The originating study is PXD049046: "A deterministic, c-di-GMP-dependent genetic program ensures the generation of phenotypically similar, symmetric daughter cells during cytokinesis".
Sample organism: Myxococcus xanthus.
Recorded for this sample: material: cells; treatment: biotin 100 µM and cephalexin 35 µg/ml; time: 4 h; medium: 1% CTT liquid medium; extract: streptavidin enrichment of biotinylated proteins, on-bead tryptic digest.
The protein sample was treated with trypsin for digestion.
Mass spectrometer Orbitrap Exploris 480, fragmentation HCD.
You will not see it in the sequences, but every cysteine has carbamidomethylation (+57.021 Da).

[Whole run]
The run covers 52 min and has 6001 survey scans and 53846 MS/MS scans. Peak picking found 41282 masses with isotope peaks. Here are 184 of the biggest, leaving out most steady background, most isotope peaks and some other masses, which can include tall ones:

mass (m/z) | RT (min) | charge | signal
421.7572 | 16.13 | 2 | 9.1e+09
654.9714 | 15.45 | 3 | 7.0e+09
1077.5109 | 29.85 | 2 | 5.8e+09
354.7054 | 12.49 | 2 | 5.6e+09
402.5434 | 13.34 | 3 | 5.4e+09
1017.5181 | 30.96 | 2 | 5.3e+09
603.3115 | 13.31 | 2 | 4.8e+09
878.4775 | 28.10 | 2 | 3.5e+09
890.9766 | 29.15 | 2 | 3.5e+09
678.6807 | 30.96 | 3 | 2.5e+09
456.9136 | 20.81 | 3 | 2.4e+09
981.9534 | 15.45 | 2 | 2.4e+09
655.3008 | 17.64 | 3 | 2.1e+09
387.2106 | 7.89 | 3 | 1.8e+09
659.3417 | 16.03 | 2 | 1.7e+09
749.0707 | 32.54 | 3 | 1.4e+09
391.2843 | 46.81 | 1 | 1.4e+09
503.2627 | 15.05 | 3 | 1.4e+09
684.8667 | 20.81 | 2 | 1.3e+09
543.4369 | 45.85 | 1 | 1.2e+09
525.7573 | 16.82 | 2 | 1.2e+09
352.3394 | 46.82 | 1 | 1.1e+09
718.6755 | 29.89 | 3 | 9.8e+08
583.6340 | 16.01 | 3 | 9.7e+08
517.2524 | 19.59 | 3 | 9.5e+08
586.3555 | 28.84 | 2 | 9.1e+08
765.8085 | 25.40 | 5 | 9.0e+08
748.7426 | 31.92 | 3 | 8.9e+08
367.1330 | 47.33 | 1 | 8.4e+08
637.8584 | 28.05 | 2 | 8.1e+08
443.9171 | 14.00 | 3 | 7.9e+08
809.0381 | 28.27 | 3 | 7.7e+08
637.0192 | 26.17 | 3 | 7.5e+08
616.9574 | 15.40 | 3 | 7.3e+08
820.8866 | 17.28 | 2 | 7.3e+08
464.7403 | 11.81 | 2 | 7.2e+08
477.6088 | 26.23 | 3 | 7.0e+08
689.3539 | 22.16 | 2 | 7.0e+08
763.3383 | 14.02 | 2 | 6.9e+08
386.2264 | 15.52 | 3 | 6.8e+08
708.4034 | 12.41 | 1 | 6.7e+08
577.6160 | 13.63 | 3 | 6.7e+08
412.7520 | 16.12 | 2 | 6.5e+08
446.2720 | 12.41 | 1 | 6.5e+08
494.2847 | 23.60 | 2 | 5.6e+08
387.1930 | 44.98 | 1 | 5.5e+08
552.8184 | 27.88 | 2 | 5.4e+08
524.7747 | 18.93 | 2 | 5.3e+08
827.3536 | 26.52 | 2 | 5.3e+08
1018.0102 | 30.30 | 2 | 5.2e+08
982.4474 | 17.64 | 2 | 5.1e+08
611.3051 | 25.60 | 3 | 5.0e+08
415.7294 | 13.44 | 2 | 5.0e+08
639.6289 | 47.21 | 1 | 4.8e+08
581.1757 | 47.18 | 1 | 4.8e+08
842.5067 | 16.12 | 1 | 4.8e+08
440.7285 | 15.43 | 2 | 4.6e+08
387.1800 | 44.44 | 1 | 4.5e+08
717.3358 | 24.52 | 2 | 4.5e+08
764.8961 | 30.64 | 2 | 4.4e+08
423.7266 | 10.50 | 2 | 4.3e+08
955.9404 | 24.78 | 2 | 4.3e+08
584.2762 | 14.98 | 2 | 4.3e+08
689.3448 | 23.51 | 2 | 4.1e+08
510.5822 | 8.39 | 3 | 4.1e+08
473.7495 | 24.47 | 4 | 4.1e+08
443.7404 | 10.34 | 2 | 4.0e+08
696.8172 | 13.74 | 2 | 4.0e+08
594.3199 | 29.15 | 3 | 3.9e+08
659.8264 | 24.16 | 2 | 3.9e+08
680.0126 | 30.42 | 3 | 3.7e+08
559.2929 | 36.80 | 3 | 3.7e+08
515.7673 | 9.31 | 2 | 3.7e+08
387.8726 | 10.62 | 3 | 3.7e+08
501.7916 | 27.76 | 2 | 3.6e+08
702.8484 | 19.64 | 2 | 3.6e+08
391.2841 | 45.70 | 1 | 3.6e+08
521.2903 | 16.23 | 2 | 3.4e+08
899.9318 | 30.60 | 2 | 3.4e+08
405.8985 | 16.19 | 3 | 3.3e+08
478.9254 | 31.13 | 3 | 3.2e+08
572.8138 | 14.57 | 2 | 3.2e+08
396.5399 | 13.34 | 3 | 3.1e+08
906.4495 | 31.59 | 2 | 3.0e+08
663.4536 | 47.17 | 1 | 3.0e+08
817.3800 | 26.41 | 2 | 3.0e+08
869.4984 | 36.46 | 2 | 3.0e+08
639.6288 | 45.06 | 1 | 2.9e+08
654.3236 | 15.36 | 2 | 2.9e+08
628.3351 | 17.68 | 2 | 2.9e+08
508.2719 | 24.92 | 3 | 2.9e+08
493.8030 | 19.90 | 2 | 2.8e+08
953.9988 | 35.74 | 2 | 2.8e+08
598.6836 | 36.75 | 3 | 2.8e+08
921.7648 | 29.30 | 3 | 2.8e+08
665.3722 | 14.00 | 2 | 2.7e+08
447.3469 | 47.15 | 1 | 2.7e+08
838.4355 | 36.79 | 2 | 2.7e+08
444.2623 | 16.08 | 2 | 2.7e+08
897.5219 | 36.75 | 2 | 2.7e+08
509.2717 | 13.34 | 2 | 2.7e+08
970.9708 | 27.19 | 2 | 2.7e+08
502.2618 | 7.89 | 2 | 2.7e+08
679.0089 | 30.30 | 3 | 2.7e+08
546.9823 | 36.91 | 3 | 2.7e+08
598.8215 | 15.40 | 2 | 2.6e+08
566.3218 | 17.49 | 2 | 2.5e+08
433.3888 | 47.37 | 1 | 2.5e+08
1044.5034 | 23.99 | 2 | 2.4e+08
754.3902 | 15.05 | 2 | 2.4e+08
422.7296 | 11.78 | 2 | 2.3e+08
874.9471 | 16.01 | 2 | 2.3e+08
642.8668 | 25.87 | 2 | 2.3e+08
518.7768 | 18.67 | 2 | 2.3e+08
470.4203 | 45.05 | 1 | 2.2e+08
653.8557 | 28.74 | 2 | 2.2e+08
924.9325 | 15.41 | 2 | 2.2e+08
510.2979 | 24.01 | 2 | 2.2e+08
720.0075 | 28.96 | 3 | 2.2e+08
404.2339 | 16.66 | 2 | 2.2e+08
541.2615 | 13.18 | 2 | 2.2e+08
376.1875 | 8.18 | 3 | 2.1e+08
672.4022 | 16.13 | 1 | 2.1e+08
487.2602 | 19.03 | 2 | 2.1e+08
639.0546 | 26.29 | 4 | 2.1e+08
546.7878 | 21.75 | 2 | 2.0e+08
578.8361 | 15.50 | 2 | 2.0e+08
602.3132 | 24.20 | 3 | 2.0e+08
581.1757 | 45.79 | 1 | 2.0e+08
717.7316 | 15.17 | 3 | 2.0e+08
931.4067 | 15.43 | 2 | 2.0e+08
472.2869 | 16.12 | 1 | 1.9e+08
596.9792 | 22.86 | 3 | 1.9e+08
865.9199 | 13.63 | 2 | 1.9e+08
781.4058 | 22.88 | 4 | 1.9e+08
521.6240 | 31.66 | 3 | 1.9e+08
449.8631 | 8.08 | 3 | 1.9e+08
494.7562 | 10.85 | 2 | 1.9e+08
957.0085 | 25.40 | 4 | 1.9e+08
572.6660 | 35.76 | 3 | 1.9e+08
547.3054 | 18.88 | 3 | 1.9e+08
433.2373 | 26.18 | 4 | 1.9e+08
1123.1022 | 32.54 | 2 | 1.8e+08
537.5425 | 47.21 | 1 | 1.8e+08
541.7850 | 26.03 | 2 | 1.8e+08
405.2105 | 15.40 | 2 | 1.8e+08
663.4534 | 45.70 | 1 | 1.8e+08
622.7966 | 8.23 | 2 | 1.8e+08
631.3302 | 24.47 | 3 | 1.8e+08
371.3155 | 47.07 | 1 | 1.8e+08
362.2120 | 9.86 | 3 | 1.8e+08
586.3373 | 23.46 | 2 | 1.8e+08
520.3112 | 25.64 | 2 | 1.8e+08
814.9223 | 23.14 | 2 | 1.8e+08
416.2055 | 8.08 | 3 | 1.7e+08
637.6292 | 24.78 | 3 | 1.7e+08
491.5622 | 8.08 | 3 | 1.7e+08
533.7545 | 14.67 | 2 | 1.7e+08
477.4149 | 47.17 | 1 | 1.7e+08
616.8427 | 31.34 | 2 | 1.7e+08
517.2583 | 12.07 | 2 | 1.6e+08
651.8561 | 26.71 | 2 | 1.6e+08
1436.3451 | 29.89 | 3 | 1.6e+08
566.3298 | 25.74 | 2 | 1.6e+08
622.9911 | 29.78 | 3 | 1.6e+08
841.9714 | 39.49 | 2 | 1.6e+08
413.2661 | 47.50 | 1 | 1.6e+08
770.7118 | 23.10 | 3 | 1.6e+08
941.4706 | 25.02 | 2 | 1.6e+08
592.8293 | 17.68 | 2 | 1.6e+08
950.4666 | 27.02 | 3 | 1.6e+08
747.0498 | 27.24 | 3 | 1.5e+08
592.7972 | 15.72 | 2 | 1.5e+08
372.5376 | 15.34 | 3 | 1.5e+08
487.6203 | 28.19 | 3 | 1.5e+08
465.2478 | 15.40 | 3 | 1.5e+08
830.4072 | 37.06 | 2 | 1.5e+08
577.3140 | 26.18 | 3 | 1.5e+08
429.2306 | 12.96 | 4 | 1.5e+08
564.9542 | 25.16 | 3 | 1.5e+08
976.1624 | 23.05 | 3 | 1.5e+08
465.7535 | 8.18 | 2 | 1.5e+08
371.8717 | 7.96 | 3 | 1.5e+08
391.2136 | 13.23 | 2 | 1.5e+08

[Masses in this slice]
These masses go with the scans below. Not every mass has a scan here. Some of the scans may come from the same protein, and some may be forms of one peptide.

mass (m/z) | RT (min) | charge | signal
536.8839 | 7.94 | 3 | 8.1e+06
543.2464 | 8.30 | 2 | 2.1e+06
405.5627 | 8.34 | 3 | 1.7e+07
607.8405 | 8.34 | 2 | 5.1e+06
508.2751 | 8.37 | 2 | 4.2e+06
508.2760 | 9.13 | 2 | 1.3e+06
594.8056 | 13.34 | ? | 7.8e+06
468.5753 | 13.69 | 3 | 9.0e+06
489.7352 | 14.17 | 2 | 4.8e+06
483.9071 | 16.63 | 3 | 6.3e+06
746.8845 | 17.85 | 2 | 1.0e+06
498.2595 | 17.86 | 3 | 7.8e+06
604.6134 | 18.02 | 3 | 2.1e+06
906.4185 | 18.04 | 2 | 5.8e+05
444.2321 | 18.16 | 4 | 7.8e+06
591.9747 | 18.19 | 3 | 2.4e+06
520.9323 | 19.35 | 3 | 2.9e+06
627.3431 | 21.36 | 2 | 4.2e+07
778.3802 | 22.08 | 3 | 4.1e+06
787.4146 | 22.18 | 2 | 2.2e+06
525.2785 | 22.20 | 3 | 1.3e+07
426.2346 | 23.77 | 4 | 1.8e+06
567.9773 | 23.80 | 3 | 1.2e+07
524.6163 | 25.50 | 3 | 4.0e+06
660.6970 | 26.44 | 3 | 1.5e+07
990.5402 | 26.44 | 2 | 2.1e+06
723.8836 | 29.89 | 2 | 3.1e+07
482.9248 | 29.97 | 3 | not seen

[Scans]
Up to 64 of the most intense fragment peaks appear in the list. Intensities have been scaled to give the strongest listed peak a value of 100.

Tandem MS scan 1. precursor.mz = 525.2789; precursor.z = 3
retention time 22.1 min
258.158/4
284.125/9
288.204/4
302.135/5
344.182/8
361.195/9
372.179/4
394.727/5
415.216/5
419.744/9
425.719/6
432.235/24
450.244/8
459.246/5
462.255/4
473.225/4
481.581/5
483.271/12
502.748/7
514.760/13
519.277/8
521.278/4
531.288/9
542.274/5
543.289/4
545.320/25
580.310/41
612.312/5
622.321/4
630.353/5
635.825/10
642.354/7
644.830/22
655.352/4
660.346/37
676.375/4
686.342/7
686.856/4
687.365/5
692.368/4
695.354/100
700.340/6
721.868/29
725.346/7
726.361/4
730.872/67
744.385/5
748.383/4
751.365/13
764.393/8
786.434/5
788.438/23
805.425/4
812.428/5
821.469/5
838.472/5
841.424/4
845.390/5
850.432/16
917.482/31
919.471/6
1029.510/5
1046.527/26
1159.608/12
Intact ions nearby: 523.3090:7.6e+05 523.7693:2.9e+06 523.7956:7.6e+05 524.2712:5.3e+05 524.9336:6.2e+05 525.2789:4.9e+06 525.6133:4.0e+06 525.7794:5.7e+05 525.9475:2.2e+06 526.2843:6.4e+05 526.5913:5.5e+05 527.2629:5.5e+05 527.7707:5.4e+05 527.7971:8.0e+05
Best match: LATELEEKDIAWR (prob. 99%)
From: FHA domain/tetratricopeptide repeat protein (MXAN_2520, Q1D9D4)
Assignments:
ion	m/z
ATE-H2O internal	284.13
ATE internal	302.14
TEL internal	344.18
y2	361.20
ELE internal	372.18
y6 2+	394.73
b4	415.22
y3	432.24
y7-H2O 2+	450.24
y7 2+	459.25
TELE internal	473.23
y8-H2O 2+	514.76
precursor-H2O 3+	519.28
y4	545.32
y9 2+	580.31
y10-H2O 2+	635.83
y10 2+	644.83
y5	660.35
y11-H2O 2+	686.34
y11 2+	695.35
y12-H2O 2+	721.87
y12 2+	730.87
y6	788.44
y7	917.48
b9	1029.51
y8	1046.53
y9	1159.61

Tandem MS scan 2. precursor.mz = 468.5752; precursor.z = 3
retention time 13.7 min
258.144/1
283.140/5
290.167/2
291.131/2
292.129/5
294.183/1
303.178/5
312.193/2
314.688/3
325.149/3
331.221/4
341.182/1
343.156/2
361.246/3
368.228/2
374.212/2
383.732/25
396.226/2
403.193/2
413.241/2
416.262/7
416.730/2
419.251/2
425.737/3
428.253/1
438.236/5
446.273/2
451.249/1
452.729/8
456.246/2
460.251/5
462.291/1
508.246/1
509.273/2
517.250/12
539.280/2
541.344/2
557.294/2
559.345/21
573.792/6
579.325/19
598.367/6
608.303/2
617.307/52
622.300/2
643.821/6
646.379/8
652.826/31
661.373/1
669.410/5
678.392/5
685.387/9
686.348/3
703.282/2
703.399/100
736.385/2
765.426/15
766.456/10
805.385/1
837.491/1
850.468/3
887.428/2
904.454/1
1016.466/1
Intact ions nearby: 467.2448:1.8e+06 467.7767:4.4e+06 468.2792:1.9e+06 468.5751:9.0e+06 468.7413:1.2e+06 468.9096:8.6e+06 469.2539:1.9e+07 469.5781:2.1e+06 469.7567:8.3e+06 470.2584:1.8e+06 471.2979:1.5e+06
Best match: VASIESVEEERR (prob. 98%)
From: FHA domain/tetratricopeptide repeat protein (MXAN_2520, Q1D9D4)
Assignments:
ion	m/z
b3	258.14
y2	331.22
y7 2+	452.73
y8-H2O 2+	508.25
y8 2+	517.25
y9 2+	573.79
y10-H2O 2+	608.30
y10 2+	617.31
y11-H2O 2+	643.82
y11 2+	652.83
y7-NH3	887.43
y7	904.45
y8-NH3	1016.47
Probable co-eluting peptide: SFGSPTITK/2 at m/z 469.25, with b3 292.13, y3 361.25, y4 462.29, y5 559.35, y6 646.38, y7 703.40, y8 850.47

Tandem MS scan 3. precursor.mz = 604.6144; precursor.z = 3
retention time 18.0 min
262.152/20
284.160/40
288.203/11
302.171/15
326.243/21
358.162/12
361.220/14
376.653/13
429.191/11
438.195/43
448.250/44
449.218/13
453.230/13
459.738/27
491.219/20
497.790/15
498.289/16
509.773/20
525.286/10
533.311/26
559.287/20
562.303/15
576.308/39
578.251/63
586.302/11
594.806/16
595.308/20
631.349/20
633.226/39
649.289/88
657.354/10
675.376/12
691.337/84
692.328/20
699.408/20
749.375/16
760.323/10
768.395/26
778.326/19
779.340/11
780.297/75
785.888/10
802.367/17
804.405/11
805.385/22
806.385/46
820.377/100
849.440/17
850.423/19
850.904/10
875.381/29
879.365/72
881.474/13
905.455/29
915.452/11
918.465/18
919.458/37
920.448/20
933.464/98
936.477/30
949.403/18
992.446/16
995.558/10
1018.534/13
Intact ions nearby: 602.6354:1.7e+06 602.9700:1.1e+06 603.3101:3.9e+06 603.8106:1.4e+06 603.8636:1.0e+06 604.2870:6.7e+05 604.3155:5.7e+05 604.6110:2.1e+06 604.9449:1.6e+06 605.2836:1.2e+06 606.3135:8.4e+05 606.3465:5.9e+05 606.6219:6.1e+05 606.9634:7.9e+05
Best match: NKDCDFVLEDQSVSR (prob. 99%)
From: FHA domain/tetratricopeptide repeat protein (MXAN_2520, Q1D9D4)
Assignments:
ion	m/z
y2	262.15
LED internal	358.16
y3	361.22
y4	448.25
y5-NH3	559.29
y5	576.31
b5	633.23
y6	691.34
b6	780.30
y7-H2O	802.37
y7	820.38
b7	879.37
y8-H2O	915.45
y8	933.46
b8	992.45

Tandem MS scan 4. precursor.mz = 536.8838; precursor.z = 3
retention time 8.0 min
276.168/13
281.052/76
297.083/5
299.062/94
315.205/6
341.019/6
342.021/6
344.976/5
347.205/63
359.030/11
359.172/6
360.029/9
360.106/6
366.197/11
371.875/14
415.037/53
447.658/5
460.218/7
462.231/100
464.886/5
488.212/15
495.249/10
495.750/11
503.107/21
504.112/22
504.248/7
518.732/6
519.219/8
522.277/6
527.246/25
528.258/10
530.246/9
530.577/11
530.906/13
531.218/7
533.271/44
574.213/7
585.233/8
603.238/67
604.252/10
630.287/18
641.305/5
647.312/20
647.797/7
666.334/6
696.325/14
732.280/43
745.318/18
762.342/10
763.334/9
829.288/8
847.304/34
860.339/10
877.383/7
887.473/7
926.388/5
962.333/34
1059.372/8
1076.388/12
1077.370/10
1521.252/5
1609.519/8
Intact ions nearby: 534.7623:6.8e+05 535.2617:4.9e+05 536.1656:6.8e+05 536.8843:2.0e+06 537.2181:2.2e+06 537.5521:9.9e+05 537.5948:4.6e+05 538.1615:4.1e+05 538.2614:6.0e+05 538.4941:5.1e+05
Best match: SRDEDEDDNADATR (prob. 99%)
From: FHA domain/tetratricopeptide repeat protein (MXAN_2520, Q1D9D4)
Assignments:
ion	m/z
y2	276.17
y3	347.21
b3	359.17
DED internal	360.11
a4	460.22
y4	462.23
b4	488.21
y5	533.27
b10 2+	574.21
b5-H2O	585.23
b5	603.24
y6-NH3	630.29
y6	647.31
b6	732.28
y7-NH3	745.32
y7	762.34
b7-H2O	829.29
b7	847.30
y8-NH3	860.34
b8	962.33
b9	1076.39

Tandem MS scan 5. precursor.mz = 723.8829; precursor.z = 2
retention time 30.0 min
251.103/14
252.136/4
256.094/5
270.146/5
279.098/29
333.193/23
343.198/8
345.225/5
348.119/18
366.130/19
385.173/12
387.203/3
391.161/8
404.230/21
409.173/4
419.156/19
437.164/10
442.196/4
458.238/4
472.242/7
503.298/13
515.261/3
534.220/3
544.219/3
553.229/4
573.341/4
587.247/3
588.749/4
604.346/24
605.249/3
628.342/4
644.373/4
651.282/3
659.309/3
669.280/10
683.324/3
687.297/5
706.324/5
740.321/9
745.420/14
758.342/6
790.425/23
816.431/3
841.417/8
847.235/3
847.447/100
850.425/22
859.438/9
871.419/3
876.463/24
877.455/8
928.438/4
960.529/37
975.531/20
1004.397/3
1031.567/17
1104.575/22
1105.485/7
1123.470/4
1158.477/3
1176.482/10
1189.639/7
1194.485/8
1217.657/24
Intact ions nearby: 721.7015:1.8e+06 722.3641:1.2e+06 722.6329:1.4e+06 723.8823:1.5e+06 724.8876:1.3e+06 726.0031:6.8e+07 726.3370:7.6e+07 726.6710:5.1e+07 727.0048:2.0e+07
Best match: TQLEVMTALDAVR (prob. 99%)
From: FHA domain/tetratricopeptide repeat protein (MXAN_2520, Q1D9D4)
Assignments:
ion	m/z
b3	343.20
y3	345.23
b4	472.24
y5	573.34
y6	644.37
y7	745.42
y8-NH3	859.44
y8	876.46
y9	975.53
y10	1104.58
y11	1217.66

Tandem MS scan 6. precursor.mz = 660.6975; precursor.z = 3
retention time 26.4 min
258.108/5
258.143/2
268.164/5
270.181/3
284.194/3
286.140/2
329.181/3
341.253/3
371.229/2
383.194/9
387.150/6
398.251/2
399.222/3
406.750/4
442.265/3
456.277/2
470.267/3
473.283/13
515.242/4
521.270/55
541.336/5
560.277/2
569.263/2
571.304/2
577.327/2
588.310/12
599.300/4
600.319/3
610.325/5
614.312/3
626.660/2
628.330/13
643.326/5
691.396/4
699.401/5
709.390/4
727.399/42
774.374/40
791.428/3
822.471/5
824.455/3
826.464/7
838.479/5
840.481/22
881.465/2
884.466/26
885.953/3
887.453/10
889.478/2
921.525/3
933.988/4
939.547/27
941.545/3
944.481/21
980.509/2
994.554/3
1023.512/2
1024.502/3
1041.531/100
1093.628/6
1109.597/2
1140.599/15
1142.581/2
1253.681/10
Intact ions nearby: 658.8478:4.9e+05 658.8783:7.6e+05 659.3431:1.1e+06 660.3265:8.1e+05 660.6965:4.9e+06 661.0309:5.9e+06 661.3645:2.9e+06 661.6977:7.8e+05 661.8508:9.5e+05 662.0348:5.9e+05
Best match: LVGEAEKLVPGIDADNLAR (prob. 99%)
From: FHA domain/tetratricopeptide repeat protein (MXAN_2520, Q1D9D4)
Assignments:
ion	m/z
GEA internal	258.11
EK internal	258.14
PGI internal	268.16
b3	270.18
VGE internal	286.14
AEK internal	329.18
KLV internal	341.25
a4	371.23
PGID internal	383.19
GEAE internal	387.15
b4	399.22
a5	442.27
b5	470.27
y4	473.28
y10 2+	521.27
a6	571.30
y5	588.31
b6	599.30
y13 2+	691.40
a7	699.40
b7-H2O	709.39
b7	727.40
y7	774.37
y15 2+	791.43
b8-H2O	822.47
b8	840.48
y17 2+	884.47
y8	887.45
y18 2+	933.99
b9	939.55
y9	944.48
y10-H2O	1023.51
y10-NH3	1024.50
y10	1041.53
b11	1093.63
y11	1140.60
y12	1253.68

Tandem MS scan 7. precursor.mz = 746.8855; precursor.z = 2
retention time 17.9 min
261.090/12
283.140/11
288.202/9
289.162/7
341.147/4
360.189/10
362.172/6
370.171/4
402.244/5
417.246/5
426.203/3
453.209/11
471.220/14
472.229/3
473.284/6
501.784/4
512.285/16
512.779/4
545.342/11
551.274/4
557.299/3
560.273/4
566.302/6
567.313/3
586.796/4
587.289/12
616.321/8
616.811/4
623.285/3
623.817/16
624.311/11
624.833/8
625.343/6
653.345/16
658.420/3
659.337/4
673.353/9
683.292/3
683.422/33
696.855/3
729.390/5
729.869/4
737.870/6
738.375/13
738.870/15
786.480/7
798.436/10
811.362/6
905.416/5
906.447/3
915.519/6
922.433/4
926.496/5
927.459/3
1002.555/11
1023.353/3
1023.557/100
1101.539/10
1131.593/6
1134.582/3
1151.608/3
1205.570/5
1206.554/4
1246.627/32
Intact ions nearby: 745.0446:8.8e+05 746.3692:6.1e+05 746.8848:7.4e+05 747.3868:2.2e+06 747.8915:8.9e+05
Best match: FVDESEQIKELR (prob. 99%)
From: FHA domain/tetratricopeptide repeat protein (MXAN_2520, Q1D9D4)
Assignments:
ion	m/z
y2	288.20
b3	362.17
y3	417.25
y8 2+	501.78
y4	545.34
y9-H2O 2+	557.30
y9 2+	566.30
y10 2+	623.82
y5	658.42
y11 2+	673.35
precursor-H2O 2+	737.87
precursor-NH3 2+	738.38
precursor-NH3 2+ isotope	738.87
y6	786.48
y7	915.52
y8	1002.56
y9	1131.59
b10	1205.57
y10	1246.63

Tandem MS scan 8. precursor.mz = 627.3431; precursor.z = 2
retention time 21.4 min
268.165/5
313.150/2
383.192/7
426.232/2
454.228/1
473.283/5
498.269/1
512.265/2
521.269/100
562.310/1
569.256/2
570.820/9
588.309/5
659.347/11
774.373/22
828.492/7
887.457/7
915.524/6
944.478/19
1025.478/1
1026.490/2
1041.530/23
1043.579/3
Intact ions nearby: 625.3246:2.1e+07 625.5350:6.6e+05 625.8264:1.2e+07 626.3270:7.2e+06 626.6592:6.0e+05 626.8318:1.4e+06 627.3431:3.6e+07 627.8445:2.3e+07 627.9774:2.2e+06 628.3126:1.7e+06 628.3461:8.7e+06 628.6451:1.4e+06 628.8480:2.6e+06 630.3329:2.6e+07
Compared with scan 6, the neutral mass is about 726.40 Da lighter. Shared peaks include scan 6's y4, y5, y7, y8, y9, y10 and y10 2+.
Best match: LVPGIDADNLAR (prob. 99%)
From: FHA domain/tetratricopeptide repeat protein (MXAN_2520, Q1D9D4)
Assignments:
ion	m/z
PGI internal	268.17
PGID internal	383.19
PGIDA internal	454.23
y4	473.28
y10-H2O 2+	512.27
y10 2+	521.27
PGIDAD internal	569.26
y5	588.31
y6	659.35
y7	774.37
y8	887.46
y9	944.48
y10	1041.53
Probable co-eluting peptide: LPQSPTALGLTR/2 at m/z 627.37, with b4 426.23, y8 828.49, y9 915.52, y10 1043.58

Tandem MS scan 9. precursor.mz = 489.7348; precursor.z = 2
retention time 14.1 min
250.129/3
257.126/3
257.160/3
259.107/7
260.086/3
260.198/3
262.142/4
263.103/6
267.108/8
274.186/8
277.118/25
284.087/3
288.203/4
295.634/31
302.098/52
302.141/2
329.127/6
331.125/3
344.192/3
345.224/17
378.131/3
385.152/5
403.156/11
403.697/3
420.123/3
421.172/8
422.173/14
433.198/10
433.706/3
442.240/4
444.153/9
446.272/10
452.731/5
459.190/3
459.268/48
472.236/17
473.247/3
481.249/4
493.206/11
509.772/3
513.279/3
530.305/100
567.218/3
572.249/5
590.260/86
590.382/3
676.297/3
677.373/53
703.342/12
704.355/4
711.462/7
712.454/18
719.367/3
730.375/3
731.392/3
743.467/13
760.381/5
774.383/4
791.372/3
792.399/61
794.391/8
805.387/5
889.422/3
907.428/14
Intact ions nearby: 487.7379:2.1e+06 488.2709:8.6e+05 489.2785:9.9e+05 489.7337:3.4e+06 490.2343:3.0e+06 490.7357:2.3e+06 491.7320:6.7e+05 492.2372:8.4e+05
Best match: ADDFANAVR (prob. 99%)
From: FHA domain/tetratricopeptide repeat protein (MXAN_2520, Q1D9D4)
Assignments:
ion	m/z
ANA internal	257.13
y2-NH3	257.16
DF internal	263.10
y2	274.19
b3-H2O	284.09
b3	302.10
y3	345.22
DDF internal	378.13
y4-NH3	442.24
y4	459.27
y5-NH3	513.28
y5	530.31
y6	677.37
y7-H2O	774.38
y7	792.40
y8-H2O	889.42
y8	907.43

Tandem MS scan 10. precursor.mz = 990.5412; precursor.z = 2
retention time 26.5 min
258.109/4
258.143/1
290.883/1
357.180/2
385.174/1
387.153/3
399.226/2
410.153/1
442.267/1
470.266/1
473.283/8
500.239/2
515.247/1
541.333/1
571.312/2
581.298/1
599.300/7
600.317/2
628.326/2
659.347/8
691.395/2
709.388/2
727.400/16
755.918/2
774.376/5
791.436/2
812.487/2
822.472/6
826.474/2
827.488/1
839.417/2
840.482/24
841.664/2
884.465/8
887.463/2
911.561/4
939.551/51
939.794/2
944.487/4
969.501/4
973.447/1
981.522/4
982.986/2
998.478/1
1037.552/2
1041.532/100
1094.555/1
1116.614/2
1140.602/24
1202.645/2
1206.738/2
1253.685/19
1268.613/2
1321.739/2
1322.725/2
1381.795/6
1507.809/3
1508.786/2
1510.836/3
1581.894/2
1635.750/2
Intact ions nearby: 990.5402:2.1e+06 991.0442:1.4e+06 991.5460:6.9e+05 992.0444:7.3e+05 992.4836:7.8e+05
The same neutral mass as scan 6, in a different charge state and at about the same time. Recurring here: that scan's y8, y9, y10, y11, y12, y13 2+, y15 2+ and y17 2+.
Best match: LVGEAEKLVPGIDADNLAR (prob. 99%)
From: FHA domain/tetratricopeptide repeat protein (MXAN_2520, Q1D9D4)
Assignments:
ion	m/z
GEA internal	258.11
VGEA internal	357.18
GEAE internal	387.15
b4	399.23
a5	442.27
b5	470.27
y4	473.28
a6	571.31
b6-H2O	581.30
b6	599.30
y6	659.35
y13 2+	691.40
b7-H2O	709.39
b7	727.40
y14 2+	755.92
y7	774.38
y15 2+	791.44
a8	812.49
b8-H2O	822.47
b8	840.48
y17 2+	884.47
y8	887.46
a9	911.56
b9	939.55
y9	944.49
y10	1041.53
y11	1140.60
y12	1253.69
b13	1321.74
y13	1381.80
b15	1507.81
y14	1510.84

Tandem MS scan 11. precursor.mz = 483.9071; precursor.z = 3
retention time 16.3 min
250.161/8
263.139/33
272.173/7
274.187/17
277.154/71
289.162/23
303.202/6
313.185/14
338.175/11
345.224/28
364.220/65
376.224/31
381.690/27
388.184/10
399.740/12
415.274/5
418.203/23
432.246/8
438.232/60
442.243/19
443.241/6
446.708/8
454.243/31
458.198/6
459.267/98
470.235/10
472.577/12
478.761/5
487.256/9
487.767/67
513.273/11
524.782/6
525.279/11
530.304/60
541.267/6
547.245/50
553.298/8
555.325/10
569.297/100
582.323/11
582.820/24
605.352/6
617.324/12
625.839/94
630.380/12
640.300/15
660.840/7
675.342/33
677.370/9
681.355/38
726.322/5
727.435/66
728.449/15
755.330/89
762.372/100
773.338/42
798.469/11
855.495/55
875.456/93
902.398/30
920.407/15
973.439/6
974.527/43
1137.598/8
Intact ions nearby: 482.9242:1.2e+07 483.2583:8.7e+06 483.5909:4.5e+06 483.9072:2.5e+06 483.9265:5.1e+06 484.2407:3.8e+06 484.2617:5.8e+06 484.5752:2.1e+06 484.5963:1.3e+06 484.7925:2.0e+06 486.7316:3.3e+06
Compared with scan 9, the neutral mass is about 471.24 Da heavier. The peaks in common include scan 9's y2, y3, y4, y5 and y6. Shifted by that mass: that scan's b3 to 773.34 (b7 here).
Best match: ESVRADDFANAVR (prob. 99%)
From: FHA domain/tetratricopeptide repeat protein (MXAN_2520, Q1D9D4)
Assignments:
ion	m/z
b5-H2O 2+	263.14
y2	274.19
y3	345.22
y7-NH3 2+	388.18
y4-NH3	442.24
b4-H2O	454.24
RADD internal	458.20
y4	459.27
y5-NH3	513.27
b5-H2O	525.28
y5	530.30
y11 2+	617.32
b6-H2O	640.30
y12 2+	660.84
y6	677.37
b7-H2O	755.33
b7	773.34
b8-H2O	902.40
b8	920.41
b9-H2O	973.44
Probable co-eluting peptide: AQIYVLSKEEGGR/3 at m/z 483.93, with y3 289.16, b3 313.19, y4 418.20, y5 547.25, y6 675.34, y7 762.37, y8 875.46, y9 974.53

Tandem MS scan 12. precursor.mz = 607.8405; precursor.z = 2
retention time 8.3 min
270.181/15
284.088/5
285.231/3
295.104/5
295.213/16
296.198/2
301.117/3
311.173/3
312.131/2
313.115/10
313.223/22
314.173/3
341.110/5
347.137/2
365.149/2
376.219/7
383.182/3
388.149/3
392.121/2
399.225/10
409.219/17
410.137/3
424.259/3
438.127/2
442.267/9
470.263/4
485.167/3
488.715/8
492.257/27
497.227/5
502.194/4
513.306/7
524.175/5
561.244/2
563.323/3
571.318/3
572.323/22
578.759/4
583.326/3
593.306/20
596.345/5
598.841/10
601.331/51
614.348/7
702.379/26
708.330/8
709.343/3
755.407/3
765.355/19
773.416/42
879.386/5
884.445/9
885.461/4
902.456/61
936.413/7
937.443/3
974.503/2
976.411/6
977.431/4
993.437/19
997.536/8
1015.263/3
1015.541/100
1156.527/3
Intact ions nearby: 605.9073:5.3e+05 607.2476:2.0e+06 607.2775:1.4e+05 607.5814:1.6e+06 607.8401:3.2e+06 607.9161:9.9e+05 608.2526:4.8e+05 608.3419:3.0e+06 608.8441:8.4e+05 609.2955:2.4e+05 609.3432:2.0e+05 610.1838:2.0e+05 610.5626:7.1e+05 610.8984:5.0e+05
Best match: AKLEATPQGTAK (prob. 99%)
From: FHA domain/tetratricopeptide repeat protein (MXAN_2520, Q1D9D4)
Assignments:
ion	m/z
a3	285.23
b3-H2O	295.21
b3-NH3	296.20
b3	313.22
LEA internal	314.17
y4	376.22
b4-H2O	424.26
b4	442.27
b5	513.31
y11 2+	572.32
y6-H2O	583.33
b6-H2O	596.35
precursor-H2O 2+	598.84
y6	601.33
b6	614.35
y7	702.38
y8-H2O	755.41
y8	773.42
y9-H2O	884.45
y9	902.46
b10	997.54
y10	1015.54

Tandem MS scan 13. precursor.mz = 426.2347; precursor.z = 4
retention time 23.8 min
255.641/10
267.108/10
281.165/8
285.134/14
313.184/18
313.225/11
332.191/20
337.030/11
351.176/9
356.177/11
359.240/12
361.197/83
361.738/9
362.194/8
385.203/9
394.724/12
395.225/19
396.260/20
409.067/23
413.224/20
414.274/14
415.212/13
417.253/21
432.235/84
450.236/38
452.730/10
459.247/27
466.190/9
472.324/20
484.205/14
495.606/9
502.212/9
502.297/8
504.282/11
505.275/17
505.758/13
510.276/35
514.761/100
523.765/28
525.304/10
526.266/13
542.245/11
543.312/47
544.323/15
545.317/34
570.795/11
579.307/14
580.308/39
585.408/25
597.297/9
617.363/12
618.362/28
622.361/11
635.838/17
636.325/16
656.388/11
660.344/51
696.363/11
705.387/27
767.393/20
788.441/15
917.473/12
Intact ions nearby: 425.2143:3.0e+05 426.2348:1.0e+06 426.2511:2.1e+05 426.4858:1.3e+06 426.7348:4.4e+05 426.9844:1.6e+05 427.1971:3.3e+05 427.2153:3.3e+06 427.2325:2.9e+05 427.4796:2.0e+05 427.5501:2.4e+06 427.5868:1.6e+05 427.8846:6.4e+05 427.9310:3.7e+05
Compared with scan 1, this peptide measures about 128.09 Da heavier. The peaks in common include that scan's y3, y4, y5, y6, y6 2+, y7, y7 2+ and y9 2+. Moved by the same mass: that scan's b4 to 543.31 (b5 here).
Best match: KLATELEEKDIAWR (prob. 99%)
From: FHA domain/tetratricopeptide repeat protein (MXAN_2520, Q1D9D4)
Assignments:
ion	m/z
b3	313.23
y2	361.20
y6 2+	394.72
b4-H2O	396.26
b4	414.27
y3-NH3	415.21
y3	432.24
y7-H2O 2+	450.24
y7 2+	459.25
EEKD internal	502.21
y8-H2O 2+	514.76
y8 2+	523.77
b5-H2O	525.30
b5	543.31
y4	545.32
b10-NH3 2+	570.80
b10 2+	579.31
y9 2+	580.31
b6	656.39
y5	660.34
y6	788.44
y7	917.47

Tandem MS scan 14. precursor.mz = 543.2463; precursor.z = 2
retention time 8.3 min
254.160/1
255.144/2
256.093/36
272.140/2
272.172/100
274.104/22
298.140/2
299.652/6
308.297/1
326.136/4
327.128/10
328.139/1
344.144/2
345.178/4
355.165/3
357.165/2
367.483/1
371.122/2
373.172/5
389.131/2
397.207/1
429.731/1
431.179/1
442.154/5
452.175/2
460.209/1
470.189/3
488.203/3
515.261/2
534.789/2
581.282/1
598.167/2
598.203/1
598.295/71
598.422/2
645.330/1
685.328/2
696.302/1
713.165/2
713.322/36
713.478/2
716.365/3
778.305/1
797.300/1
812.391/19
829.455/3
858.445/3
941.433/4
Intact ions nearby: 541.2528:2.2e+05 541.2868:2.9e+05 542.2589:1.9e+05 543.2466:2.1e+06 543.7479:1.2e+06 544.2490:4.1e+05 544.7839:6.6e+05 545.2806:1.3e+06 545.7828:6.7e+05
Best match: GSEVDPNDPR (prob. 99%)
From: FHA domain/tetratricopeptide repeat protein (MXAN_2520, Q1D9D4)
Assignments:
ion	m/z
y2-H2O	254.16
y2-NH3	255.14
b3-H2O	256.09
y2	272.17
b3	274.10
y5 2+	299.65
EVD-H2O internal	326.14
DPN internal	327.13
EVD internal	344.14
a4	345.18
b4-H2O	355.17
y6 2+	357.17
b4	373.17
SEVD internal	431.18
DPND internal	442.15
b5-H2O	470.19
b5	488.20
y5	598.30
y6-NH3	696.30
y6	713.32
b8-NH3	797.30
y7	812.39
y8	941.43

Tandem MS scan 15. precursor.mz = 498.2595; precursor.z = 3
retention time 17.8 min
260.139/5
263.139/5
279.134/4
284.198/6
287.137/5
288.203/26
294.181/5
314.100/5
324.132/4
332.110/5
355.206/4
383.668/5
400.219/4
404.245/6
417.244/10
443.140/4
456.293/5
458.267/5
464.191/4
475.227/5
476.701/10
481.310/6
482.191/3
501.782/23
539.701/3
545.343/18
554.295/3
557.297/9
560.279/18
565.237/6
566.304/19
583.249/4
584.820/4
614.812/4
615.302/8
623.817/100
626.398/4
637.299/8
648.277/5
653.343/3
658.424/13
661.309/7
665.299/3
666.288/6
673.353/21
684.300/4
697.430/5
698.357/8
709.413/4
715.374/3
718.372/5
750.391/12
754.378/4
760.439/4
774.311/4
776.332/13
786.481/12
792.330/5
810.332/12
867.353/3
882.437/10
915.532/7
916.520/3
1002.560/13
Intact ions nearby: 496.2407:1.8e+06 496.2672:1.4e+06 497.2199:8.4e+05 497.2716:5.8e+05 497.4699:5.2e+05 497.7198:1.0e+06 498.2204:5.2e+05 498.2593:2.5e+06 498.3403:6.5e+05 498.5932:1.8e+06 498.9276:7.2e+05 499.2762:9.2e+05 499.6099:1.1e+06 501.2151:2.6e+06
Same neutral mass as scan 7, in a different charge state and at about the same time. Recurring here: that scan's y5, y6, y7, y8, y8 2+, y9 2+, y10 2+ and y11 2+.
Best match: FVDESEQIKELR (prob. 99%)
From: FHA domain/tetratricopeptide repeat protein (MXAN_2520, Q1D9D4)
Assignments:
ion	m/z
y2	288.20
DES-H2O internal	314.10
DES internal	332.11
y3-NH3	400.22
y3	417.24
y7 2+	458.27
y8 2+	501.78
y4	545.34
y9-H2O 2+	557.30
y9 2+	566.30
y10-H2O 2+	614.81
y10-NH3 2+	615.30
y10 2+	623.82
y5	658.42
y11 2+	673.35
y6	786.48
y7	915.53
y8	1002.56

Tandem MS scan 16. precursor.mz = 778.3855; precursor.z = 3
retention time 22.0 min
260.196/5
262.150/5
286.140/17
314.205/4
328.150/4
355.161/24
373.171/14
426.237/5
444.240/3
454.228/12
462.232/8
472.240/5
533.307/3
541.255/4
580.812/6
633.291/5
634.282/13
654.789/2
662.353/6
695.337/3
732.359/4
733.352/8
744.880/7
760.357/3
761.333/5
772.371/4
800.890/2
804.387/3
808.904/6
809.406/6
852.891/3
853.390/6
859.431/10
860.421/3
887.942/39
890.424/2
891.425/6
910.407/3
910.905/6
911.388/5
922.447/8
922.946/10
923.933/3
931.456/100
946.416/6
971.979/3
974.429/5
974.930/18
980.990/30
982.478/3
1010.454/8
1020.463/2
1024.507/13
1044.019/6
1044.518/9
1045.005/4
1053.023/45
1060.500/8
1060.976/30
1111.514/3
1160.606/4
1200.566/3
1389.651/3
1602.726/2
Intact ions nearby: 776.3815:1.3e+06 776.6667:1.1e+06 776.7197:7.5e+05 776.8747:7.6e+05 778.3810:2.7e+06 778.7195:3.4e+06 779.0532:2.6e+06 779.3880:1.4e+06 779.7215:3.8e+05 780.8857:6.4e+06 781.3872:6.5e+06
Best match: DLGSVSGTQVNDQRVDECLLK (prob. 99%)
From: FHA domain/tetratricopeptide repeat protein (MXAN_2520, Q1D9D4)
Assignments:
ion	m/z
y2	260.20
b3	286.14
b4-H2O	355.16
b4	373.17
b5-H2O	454.23
b5	472.24
y4	533.31
b6-H2O	541.26
y9 2+	580.81
y5	662.35
y11 2+	695.34
y12 2+	744.88
y6-NH3	760.36
precursor-H2O 3+	772.37
y13 2+	808.90
y13 2+ isotope	809.41
y14 2+	859.43
y15 2+	887.94
y16-H2O 2+	922.45
y16-NH3 2+	922.95
y16 2+	931.46
y17-H2O 2+	971.98
y17 2+	980.99
y18 2+	1024.51
y19-H2O 2+	1044.02
y19-H2O 2+ isotope	1044.52
y19 2+	1053.02
y9	1160.61

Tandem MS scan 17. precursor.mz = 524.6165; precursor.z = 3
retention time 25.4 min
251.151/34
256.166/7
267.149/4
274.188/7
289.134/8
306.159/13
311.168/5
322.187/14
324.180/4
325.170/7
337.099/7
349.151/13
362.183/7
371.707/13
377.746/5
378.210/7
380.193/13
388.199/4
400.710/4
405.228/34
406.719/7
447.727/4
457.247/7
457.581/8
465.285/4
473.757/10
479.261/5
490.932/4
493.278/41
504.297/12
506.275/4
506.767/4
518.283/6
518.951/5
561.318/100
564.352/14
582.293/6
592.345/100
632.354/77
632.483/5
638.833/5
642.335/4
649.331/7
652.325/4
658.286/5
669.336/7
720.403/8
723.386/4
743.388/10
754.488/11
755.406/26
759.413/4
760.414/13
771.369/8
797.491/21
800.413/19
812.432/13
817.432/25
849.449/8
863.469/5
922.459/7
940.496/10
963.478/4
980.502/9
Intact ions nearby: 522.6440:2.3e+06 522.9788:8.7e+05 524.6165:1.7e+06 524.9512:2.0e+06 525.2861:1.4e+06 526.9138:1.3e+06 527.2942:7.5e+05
Best match: HLELVYGQAGVVMR (prob. 99%)
From: FHA domain/tetratricopeptide repeat protein (MXAN_2520, Q1D9D4)
Assignments:
ion	m/z
b2	251.15
GVV internal	256.17
y2-NH3	289.13
y2	306.16
YGQ internal	349.15
b3-H2O	362.18
b6 2+	378.21
b3	380.19
y3-NH3	388.20
y8-NH3 2+	400.71
y3	405.23
b7 2+	406.72
a4	465.29
b4	493.28
y4	504.30
y5	561.32
a5	564.35
b5	592.35
y6	632.35
y7-NH3	743.39
b6	755.41
y7	760.41
y8-NH3	800.41
b7	812.43
y8	817.43
b8	940.50
y9-NH3	963.48
y9	980.50

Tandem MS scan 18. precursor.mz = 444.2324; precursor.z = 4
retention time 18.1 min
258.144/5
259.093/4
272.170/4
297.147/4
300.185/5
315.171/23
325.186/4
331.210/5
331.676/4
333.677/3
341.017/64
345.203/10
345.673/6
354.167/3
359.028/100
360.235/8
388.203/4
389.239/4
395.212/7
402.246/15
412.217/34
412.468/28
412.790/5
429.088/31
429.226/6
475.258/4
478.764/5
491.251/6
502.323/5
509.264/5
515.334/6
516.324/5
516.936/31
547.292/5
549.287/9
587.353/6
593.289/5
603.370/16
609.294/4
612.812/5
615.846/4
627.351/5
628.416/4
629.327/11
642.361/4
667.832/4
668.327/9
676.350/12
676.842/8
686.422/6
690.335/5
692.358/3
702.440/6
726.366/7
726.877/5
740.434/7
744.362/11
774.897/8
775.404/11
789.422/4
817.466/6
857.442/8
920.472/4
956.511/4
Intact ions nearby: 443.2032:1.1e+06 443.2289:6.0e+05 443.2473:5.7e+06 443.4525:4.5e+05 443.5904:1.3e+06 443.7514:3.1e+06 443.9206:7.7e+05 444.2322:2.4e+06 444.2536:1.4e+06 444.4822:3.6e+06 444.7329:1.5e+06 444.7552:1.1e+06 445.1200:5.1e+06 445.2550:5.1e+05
Best match: AGPPVQMHVLDGPDKGR (prob. 99%)
From: FHA domain/tetratricopeptide repeat protein (MXAN_2520, Q1D9D4)
Assignments:
ion	m/z
y6 2+	315.17
PVQ internal	325.19
y3	360.24
y15 4+	412.22
y15 4+ isotope	412.47
y8 2+	429.23
y4	475.26
y9 2+	478.76
y14 3+	516.94
y10 2+	547.29
y15 3+	549.29
b12-NH3 2+	593.29
y11 2+	612.81
y6	629.33
y12-H2O 2+	667.83
y12-NH3 2+	668.33
y12 2+	676.84
PPVQMH internal	690.34
PVQMHV internal	692.36
y13 2+	726.37
y7	744.36
y14 2+	774.90
y14 2+ isotope	775.40
y8	857.44
y9	956.51

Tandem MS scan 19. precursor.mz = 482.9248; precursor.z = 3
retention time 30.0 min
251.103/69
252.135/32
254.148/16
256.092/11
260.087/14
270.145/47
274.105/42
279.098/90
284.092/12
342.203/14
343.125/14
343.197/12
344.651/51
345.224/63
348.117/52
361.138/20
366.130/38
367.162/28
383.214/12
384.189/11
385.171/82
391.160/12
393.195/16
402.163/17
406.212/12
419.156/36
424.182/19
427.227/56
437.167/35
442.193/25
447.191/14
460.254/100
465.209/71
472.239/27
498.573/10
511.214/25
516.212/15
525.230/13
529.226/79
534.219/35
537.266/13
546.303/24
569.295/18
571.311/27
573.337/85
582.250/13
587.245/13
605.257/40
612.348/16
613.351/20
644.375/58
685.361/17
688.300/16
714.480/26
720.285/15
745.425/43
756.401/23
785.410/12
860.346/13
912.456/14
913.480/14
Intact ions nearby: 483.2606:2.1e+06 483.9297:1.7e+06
The same neutral mass as scan 5, at another charge and at about the same time. Recurring here: that scan's b3, b4, y3, y5, y6 and y7.
Best match: TQLEVMTALDAVR (prob. 99%)
From: FHA domain/tetratricopeptide repeat protein (MXAN_2520, Q1D9D4)
Assignments:
ion	m/z
LEV internal	342.20
b3	343.20
y3	345.22
y4	460.25
b4	472.24
b5	571.31
y5	573.34
y6	644.38
y7	745.43

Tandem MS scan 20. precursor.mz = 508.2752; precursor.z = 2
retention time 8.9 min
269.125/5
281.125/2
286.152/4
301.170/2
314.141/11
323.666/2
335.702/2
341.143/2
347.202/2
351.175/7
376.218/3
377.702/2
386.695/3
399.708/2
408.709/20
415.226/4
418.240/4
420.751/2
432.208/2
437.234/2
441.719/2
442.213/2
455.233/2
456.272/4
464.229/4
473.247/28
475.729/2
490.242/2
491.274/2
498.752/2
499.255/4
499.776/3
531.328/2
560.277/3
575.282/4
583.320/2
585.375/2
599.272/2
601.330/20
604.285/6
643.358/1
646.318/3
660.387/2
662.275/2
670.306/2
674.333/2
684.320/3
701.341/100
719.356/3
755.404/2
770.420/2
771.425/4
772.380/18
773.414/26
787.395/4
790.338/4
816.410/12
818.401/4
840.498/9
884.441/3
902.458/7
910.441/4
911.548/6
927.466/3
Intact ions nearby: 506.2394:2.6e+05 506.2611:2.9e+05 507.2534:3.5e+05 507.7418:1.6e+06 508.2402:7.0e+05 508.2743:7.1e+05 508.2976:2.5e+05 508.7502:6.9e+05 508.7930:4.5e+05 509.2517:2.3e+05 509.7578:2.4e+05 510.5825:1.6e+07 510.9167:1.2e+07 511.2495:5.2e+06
Relative to scan 12, the neutral mass is about 199.13 Da lighter. Shared peaks include scan 12's y4, y6, y8 and y9. Shifted by that mass: scan 12's b6 to 415.23 (b4 here).
Best match: LEATPQGTAK (prob. 90%)
From: FHA domain/tetratricopeptide repeat protein (MXAN_2520, Q1D9D4)
Assignments:
ion	m/z
y6 2+	301.17
y4	376.22
b4	415.23
y6-H2O	583.32
y6	601.33
y8-H2O	755.40
y8	773.41
y9-H2O	884.44
y9	902.46
Probable co-eluting peptide: GGQAPMPSNR/2 at m/z 507.74, with y4 473.25, y5 604.29, y6 701.34, y7 772.38

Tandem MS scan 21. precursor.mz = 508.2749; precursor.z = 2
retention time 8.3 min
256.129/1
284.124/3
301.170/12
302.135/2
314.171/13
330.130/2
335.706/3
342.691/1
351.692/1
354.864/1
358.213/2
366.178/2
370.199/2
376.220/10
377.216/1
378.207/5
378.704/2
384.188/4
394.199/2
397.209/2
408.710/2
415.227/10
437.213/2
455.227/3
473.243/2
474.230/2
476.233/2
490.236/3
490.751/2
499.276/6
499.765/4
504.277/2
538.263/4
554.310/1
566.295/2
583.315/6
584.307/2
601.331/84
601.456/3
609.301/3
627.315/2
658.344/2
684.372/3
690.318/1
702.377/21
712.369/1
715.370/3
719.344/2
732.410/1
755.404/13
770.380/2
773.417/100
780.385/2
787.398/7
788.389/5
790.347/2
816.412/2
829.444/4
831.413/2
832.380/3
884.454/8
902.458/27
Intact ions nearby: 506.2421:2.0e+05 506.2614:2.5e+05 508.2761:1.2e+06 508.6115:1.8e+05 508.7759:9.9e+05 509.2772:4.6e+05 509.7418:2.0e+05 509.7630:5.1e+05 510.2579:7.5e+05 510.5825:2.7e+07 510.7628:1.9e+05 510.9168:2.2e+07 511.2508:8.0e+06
The same precursor as scan 20. The peaks in common include scan 20's y4, y6, y6 2+, y8 and y9.
Best match: LEATPQGTAK (prob. 99%)
From: FHA domain/tetratricopeptide repeat protein (MXAN_2520, Q1D9D4)
Assignments:
ion	m/z
EAT-H2O internal	284.12
y6 2+	301.17
EAT internal	302.14
b3	314.17
y7-H2O 2+	342.69
y7 2+	351.69
y4-H2O	358.21
y4	376.22
y8-H2O 2+	378.21
TPQG internal	384.19
b4-H2O	397.21
PQGTA internal	455.23
precursor-NH3 2+	499.77
y5	504.28
y6-H2O	583.32
y6-NH3	584.31
y6	601.33
y7-H2O	684.37
y7	702.38
y8-H2O	755.40
y8	773.42
b8-H2O	780.39
y9-H2O	884.45
y9	902.46

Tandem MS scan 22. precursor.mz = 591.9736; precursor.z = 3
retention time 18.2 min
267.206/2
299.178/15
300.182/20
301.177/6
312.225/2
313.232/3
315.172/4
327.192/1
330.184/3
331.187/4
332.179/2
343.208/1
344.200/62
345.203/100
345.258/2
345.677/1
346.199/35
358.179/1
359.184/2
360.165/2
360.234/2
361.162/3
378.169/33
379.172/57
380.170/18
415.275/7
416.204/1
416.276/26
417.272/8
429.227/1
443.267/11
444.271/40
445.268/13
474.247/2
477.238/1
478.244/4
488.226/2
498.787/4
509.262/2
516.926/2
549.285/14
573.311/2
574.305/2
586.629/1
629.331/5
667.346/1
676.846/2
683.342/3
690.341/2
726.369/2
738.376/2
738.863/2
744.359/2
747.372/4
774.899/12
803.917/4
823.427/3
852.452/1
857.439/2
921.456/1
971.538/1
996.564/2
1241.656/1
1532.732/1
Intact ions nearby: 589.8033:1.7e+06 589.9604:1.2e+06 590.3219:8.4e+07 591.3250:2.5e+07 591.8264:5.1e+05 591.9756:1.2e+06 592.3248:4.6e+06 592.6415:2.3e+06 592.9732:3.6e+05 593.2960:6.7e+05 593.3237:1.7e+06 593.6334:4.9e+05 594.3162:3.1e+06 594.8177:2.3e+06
The same neutral mass as scan 18, at another charge and at about the same time. Recurring here: scan 18's y6 2+, y7, y8, y8 2+, y12 2+, y13 2+, y14 2+ and y15 3+.
Best match: AGPPVQMHVLDGPDKGR (prob. 90%)
From: FHA domain/tetratricopeptide repeat protein (MXAN_2520, Q1D9D4)
Assignments:
ion	m/z
y6 2+	315.17
y3-NH3	343.21
y3	360.23
y8 2+	429.23
y15 3+	549.29
y6	629.33
y12 2+	676.85
y13 2+	726.37
y7	744.36
y14 2+	774.90
y15 2+	823.43
y8	857.44

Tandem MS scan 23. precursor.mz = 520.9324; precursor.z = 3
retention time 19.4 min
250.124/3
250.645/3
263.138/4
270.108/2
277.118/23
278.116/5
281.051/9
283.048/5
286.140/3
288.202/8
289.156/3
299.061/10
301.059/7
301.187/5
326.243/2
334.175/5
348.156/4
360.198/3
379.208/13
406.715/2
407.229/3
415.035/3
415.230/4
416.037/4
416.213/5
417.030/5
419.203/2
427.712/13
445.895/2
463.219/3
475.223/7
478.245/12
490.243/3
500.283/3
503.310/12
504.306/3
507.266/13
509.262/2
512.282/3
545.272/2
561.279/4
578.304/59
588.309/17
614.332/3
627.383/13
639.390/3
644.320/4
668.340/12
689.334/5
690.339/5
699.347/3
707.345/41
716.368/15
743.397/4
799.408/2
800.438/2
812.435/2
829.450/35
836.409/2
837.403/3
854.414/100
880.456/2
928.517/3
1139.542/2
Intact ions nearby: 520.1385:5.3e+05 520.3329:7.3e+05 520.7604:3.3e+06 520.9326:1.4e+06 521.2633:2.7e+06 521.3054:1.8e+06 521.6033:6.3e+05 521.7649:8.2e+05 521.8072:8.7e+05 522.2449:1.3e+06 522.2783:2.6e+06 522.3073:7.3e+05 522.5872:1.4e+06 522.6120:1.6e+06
Against scan 22, this peptide measures about 213.12 Da lighter. Shifted by that mass, divided by the ion's charge: scan 22's y6 to 416.21 (y4 here), y8 to 644.32 (y6 here), y14 2+ to 668.34 (y12 2+ here), y15 3+ to 478.25 (y13 3+ here).
Best match: AGPPVQMHVLDGPDK (prob. 90%)
From: FHA domain/tetratricopeptide repeat protein (MXAN_2520, Q1D9D4)
Assignments:
ion	m/z
y4	416.21
y12 3+	445.90
y13 3+	478.25
b10-NH3 2+	507.27
y10-H2O 2+	561.28
y6	644.32
y12 2+	668.34
y7	743.40
y8	880.46
y10	1139.54
Probable co-eluting peptide: IVLQIDNAR/2 at m/z 521.31, with b3 326.24, y3 360.20, y4 475.22, y5 588.31, y6 716.37, y7 829.45, y8 928.52

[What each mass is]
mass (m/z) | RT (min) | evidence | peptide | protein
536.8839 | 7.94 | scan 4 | SRDEDEDDNADATR | FHA domain/tetratricopeptide repeat protein (Q1D9D4)
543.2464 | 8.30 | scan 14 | GSEVDPNDPR | FHA domain/tetratricopeptide repeat protein (Q1D9D4)
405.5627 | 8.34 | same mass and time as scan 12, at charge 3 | AKLEATPQGTAK | FHA domain/tetratricopeptide repeat protein (Q1D9D4)
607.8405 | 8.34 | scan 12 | AKLEATPQGTAK | FHA domain/tetratricopeptide repeat protein (Q1D9D4)
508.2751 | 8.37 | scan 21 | LEATPQGTAK | FHA domain/tetratricopeptide repeat protein (Q1D9D4)
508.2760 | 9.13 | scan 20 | LEATPQGTAK | FHA domain/tetratricopeptide repeat protein (Q1D9D4)
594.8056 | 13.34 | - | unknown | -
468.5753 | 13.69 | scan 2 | VASIESVEEERR | FHA domain/tetratricopeptide repeat protein (Q1D9D4)
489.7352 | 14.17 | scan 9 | ADDFANAVR | FHA domain/tetratricopeptide repeat protein (Q1D9D4)
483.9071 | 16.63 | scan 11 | ESVRADDFANAVR | FHA domain/tetratricopeptide repeat protein (Q1D9D4)
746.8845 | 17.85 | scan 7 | FVDESEQIKELR | FHA domain/tetratricopeptide repeat protein (Q1D9D4)
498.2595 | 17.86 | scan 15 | FVDESEQIKELR | FHA domain/tetratricopeptide repeat protein (Q1D9D4)
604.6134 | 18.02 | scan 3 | NKDCDFVLEDQSVSR | FHA domain/tetratricopeptide repeat protein (Q1D9D4)
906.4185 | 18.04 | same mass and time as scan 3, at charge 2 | NKDCDFVLEDQSVSR | FHA domain/tetratricopeptide repeat protein (Q1D9D4)
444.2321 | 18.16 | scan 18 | AGPPVQMHVLDGPDKGR | FHA domain/tetratricopeptide repeat protein (Q1D9D4)
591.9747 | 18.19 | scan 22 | AGPPVQMHVLDGPDKGR | FHA domain/tetratricopeptide repeat protein (Q1D9D4)
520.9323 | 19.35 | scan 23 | AGPPVQMHVLDGPDK | FHA domain/tetratricopeptide repeat protein (Q1D9D4)
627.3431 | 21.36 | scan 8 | LVPGIDADNLAR | FHA domain/tetratricopeptide repeat protein (Q1D9D4)
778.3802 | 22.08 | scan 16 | DLGSVSGTQVNDQRVDECLLK | FHA domain/tetratricopeptide repeat protein (Q1D9D4)
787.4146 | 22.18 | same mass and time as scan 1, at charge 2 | LATELEEKDIAWR | FHA domain/tetratricopeptide repeat protein (Q1D9D4)
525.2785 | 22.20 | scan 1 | LATELEEKDIAWR | FHA domain/tetratricopeptide repeat protein (Q1D9D4)
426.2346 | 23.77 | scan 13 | KLATELEEKDIAWR | FHA domain/tetratricopeptide repeat protein (Q1D9D4)
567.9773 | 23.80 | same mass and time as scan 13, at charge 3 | KLATELEEKDIAWR | FHA domain/tetratricopeptide repeat protein (Q1D9D4)
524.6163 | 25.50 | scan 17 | HLELVYGQAGVVMR | FHA domain/tetratricopeptide repeat protein (Q1D9D4)
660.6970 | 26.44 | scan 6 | LVGEAEKLVPGIDADNLAR | FHA domain/tetratricopeptide repeat protein (Q1D9D4)
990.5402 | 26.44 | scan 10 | LVGEAEKLVPGIDADNLAR | FHA domain/tetratricopeptide repeat protein (Q1D9D4)
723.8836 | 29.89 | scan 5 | TQLEVMTALDAVR | FHA domain/tetratricopeptide repeat protein (Q1D9D4)
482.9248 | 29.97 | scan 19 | TQLEVMTALDAVR | FHA domain/tetratricopeptide repeat protein (Q1D9D4)

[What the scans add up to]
- Scans 1, 2, 3, 4, 5, 6, 7, 8, 9, 10, 11, 12, 13, 14, 15, 16, 17, 18, 19, 20, 21, 22 and 23: 18 peptides of FHA domain/tetratricopeptide repeat protein (MXAN_2520, Q1D9D4). These scans cover residues 78-120, 134-148, 150-184, 198-209, 242-251, 348-379, 383-395, 408-419 and 426-439 of its 704 residues.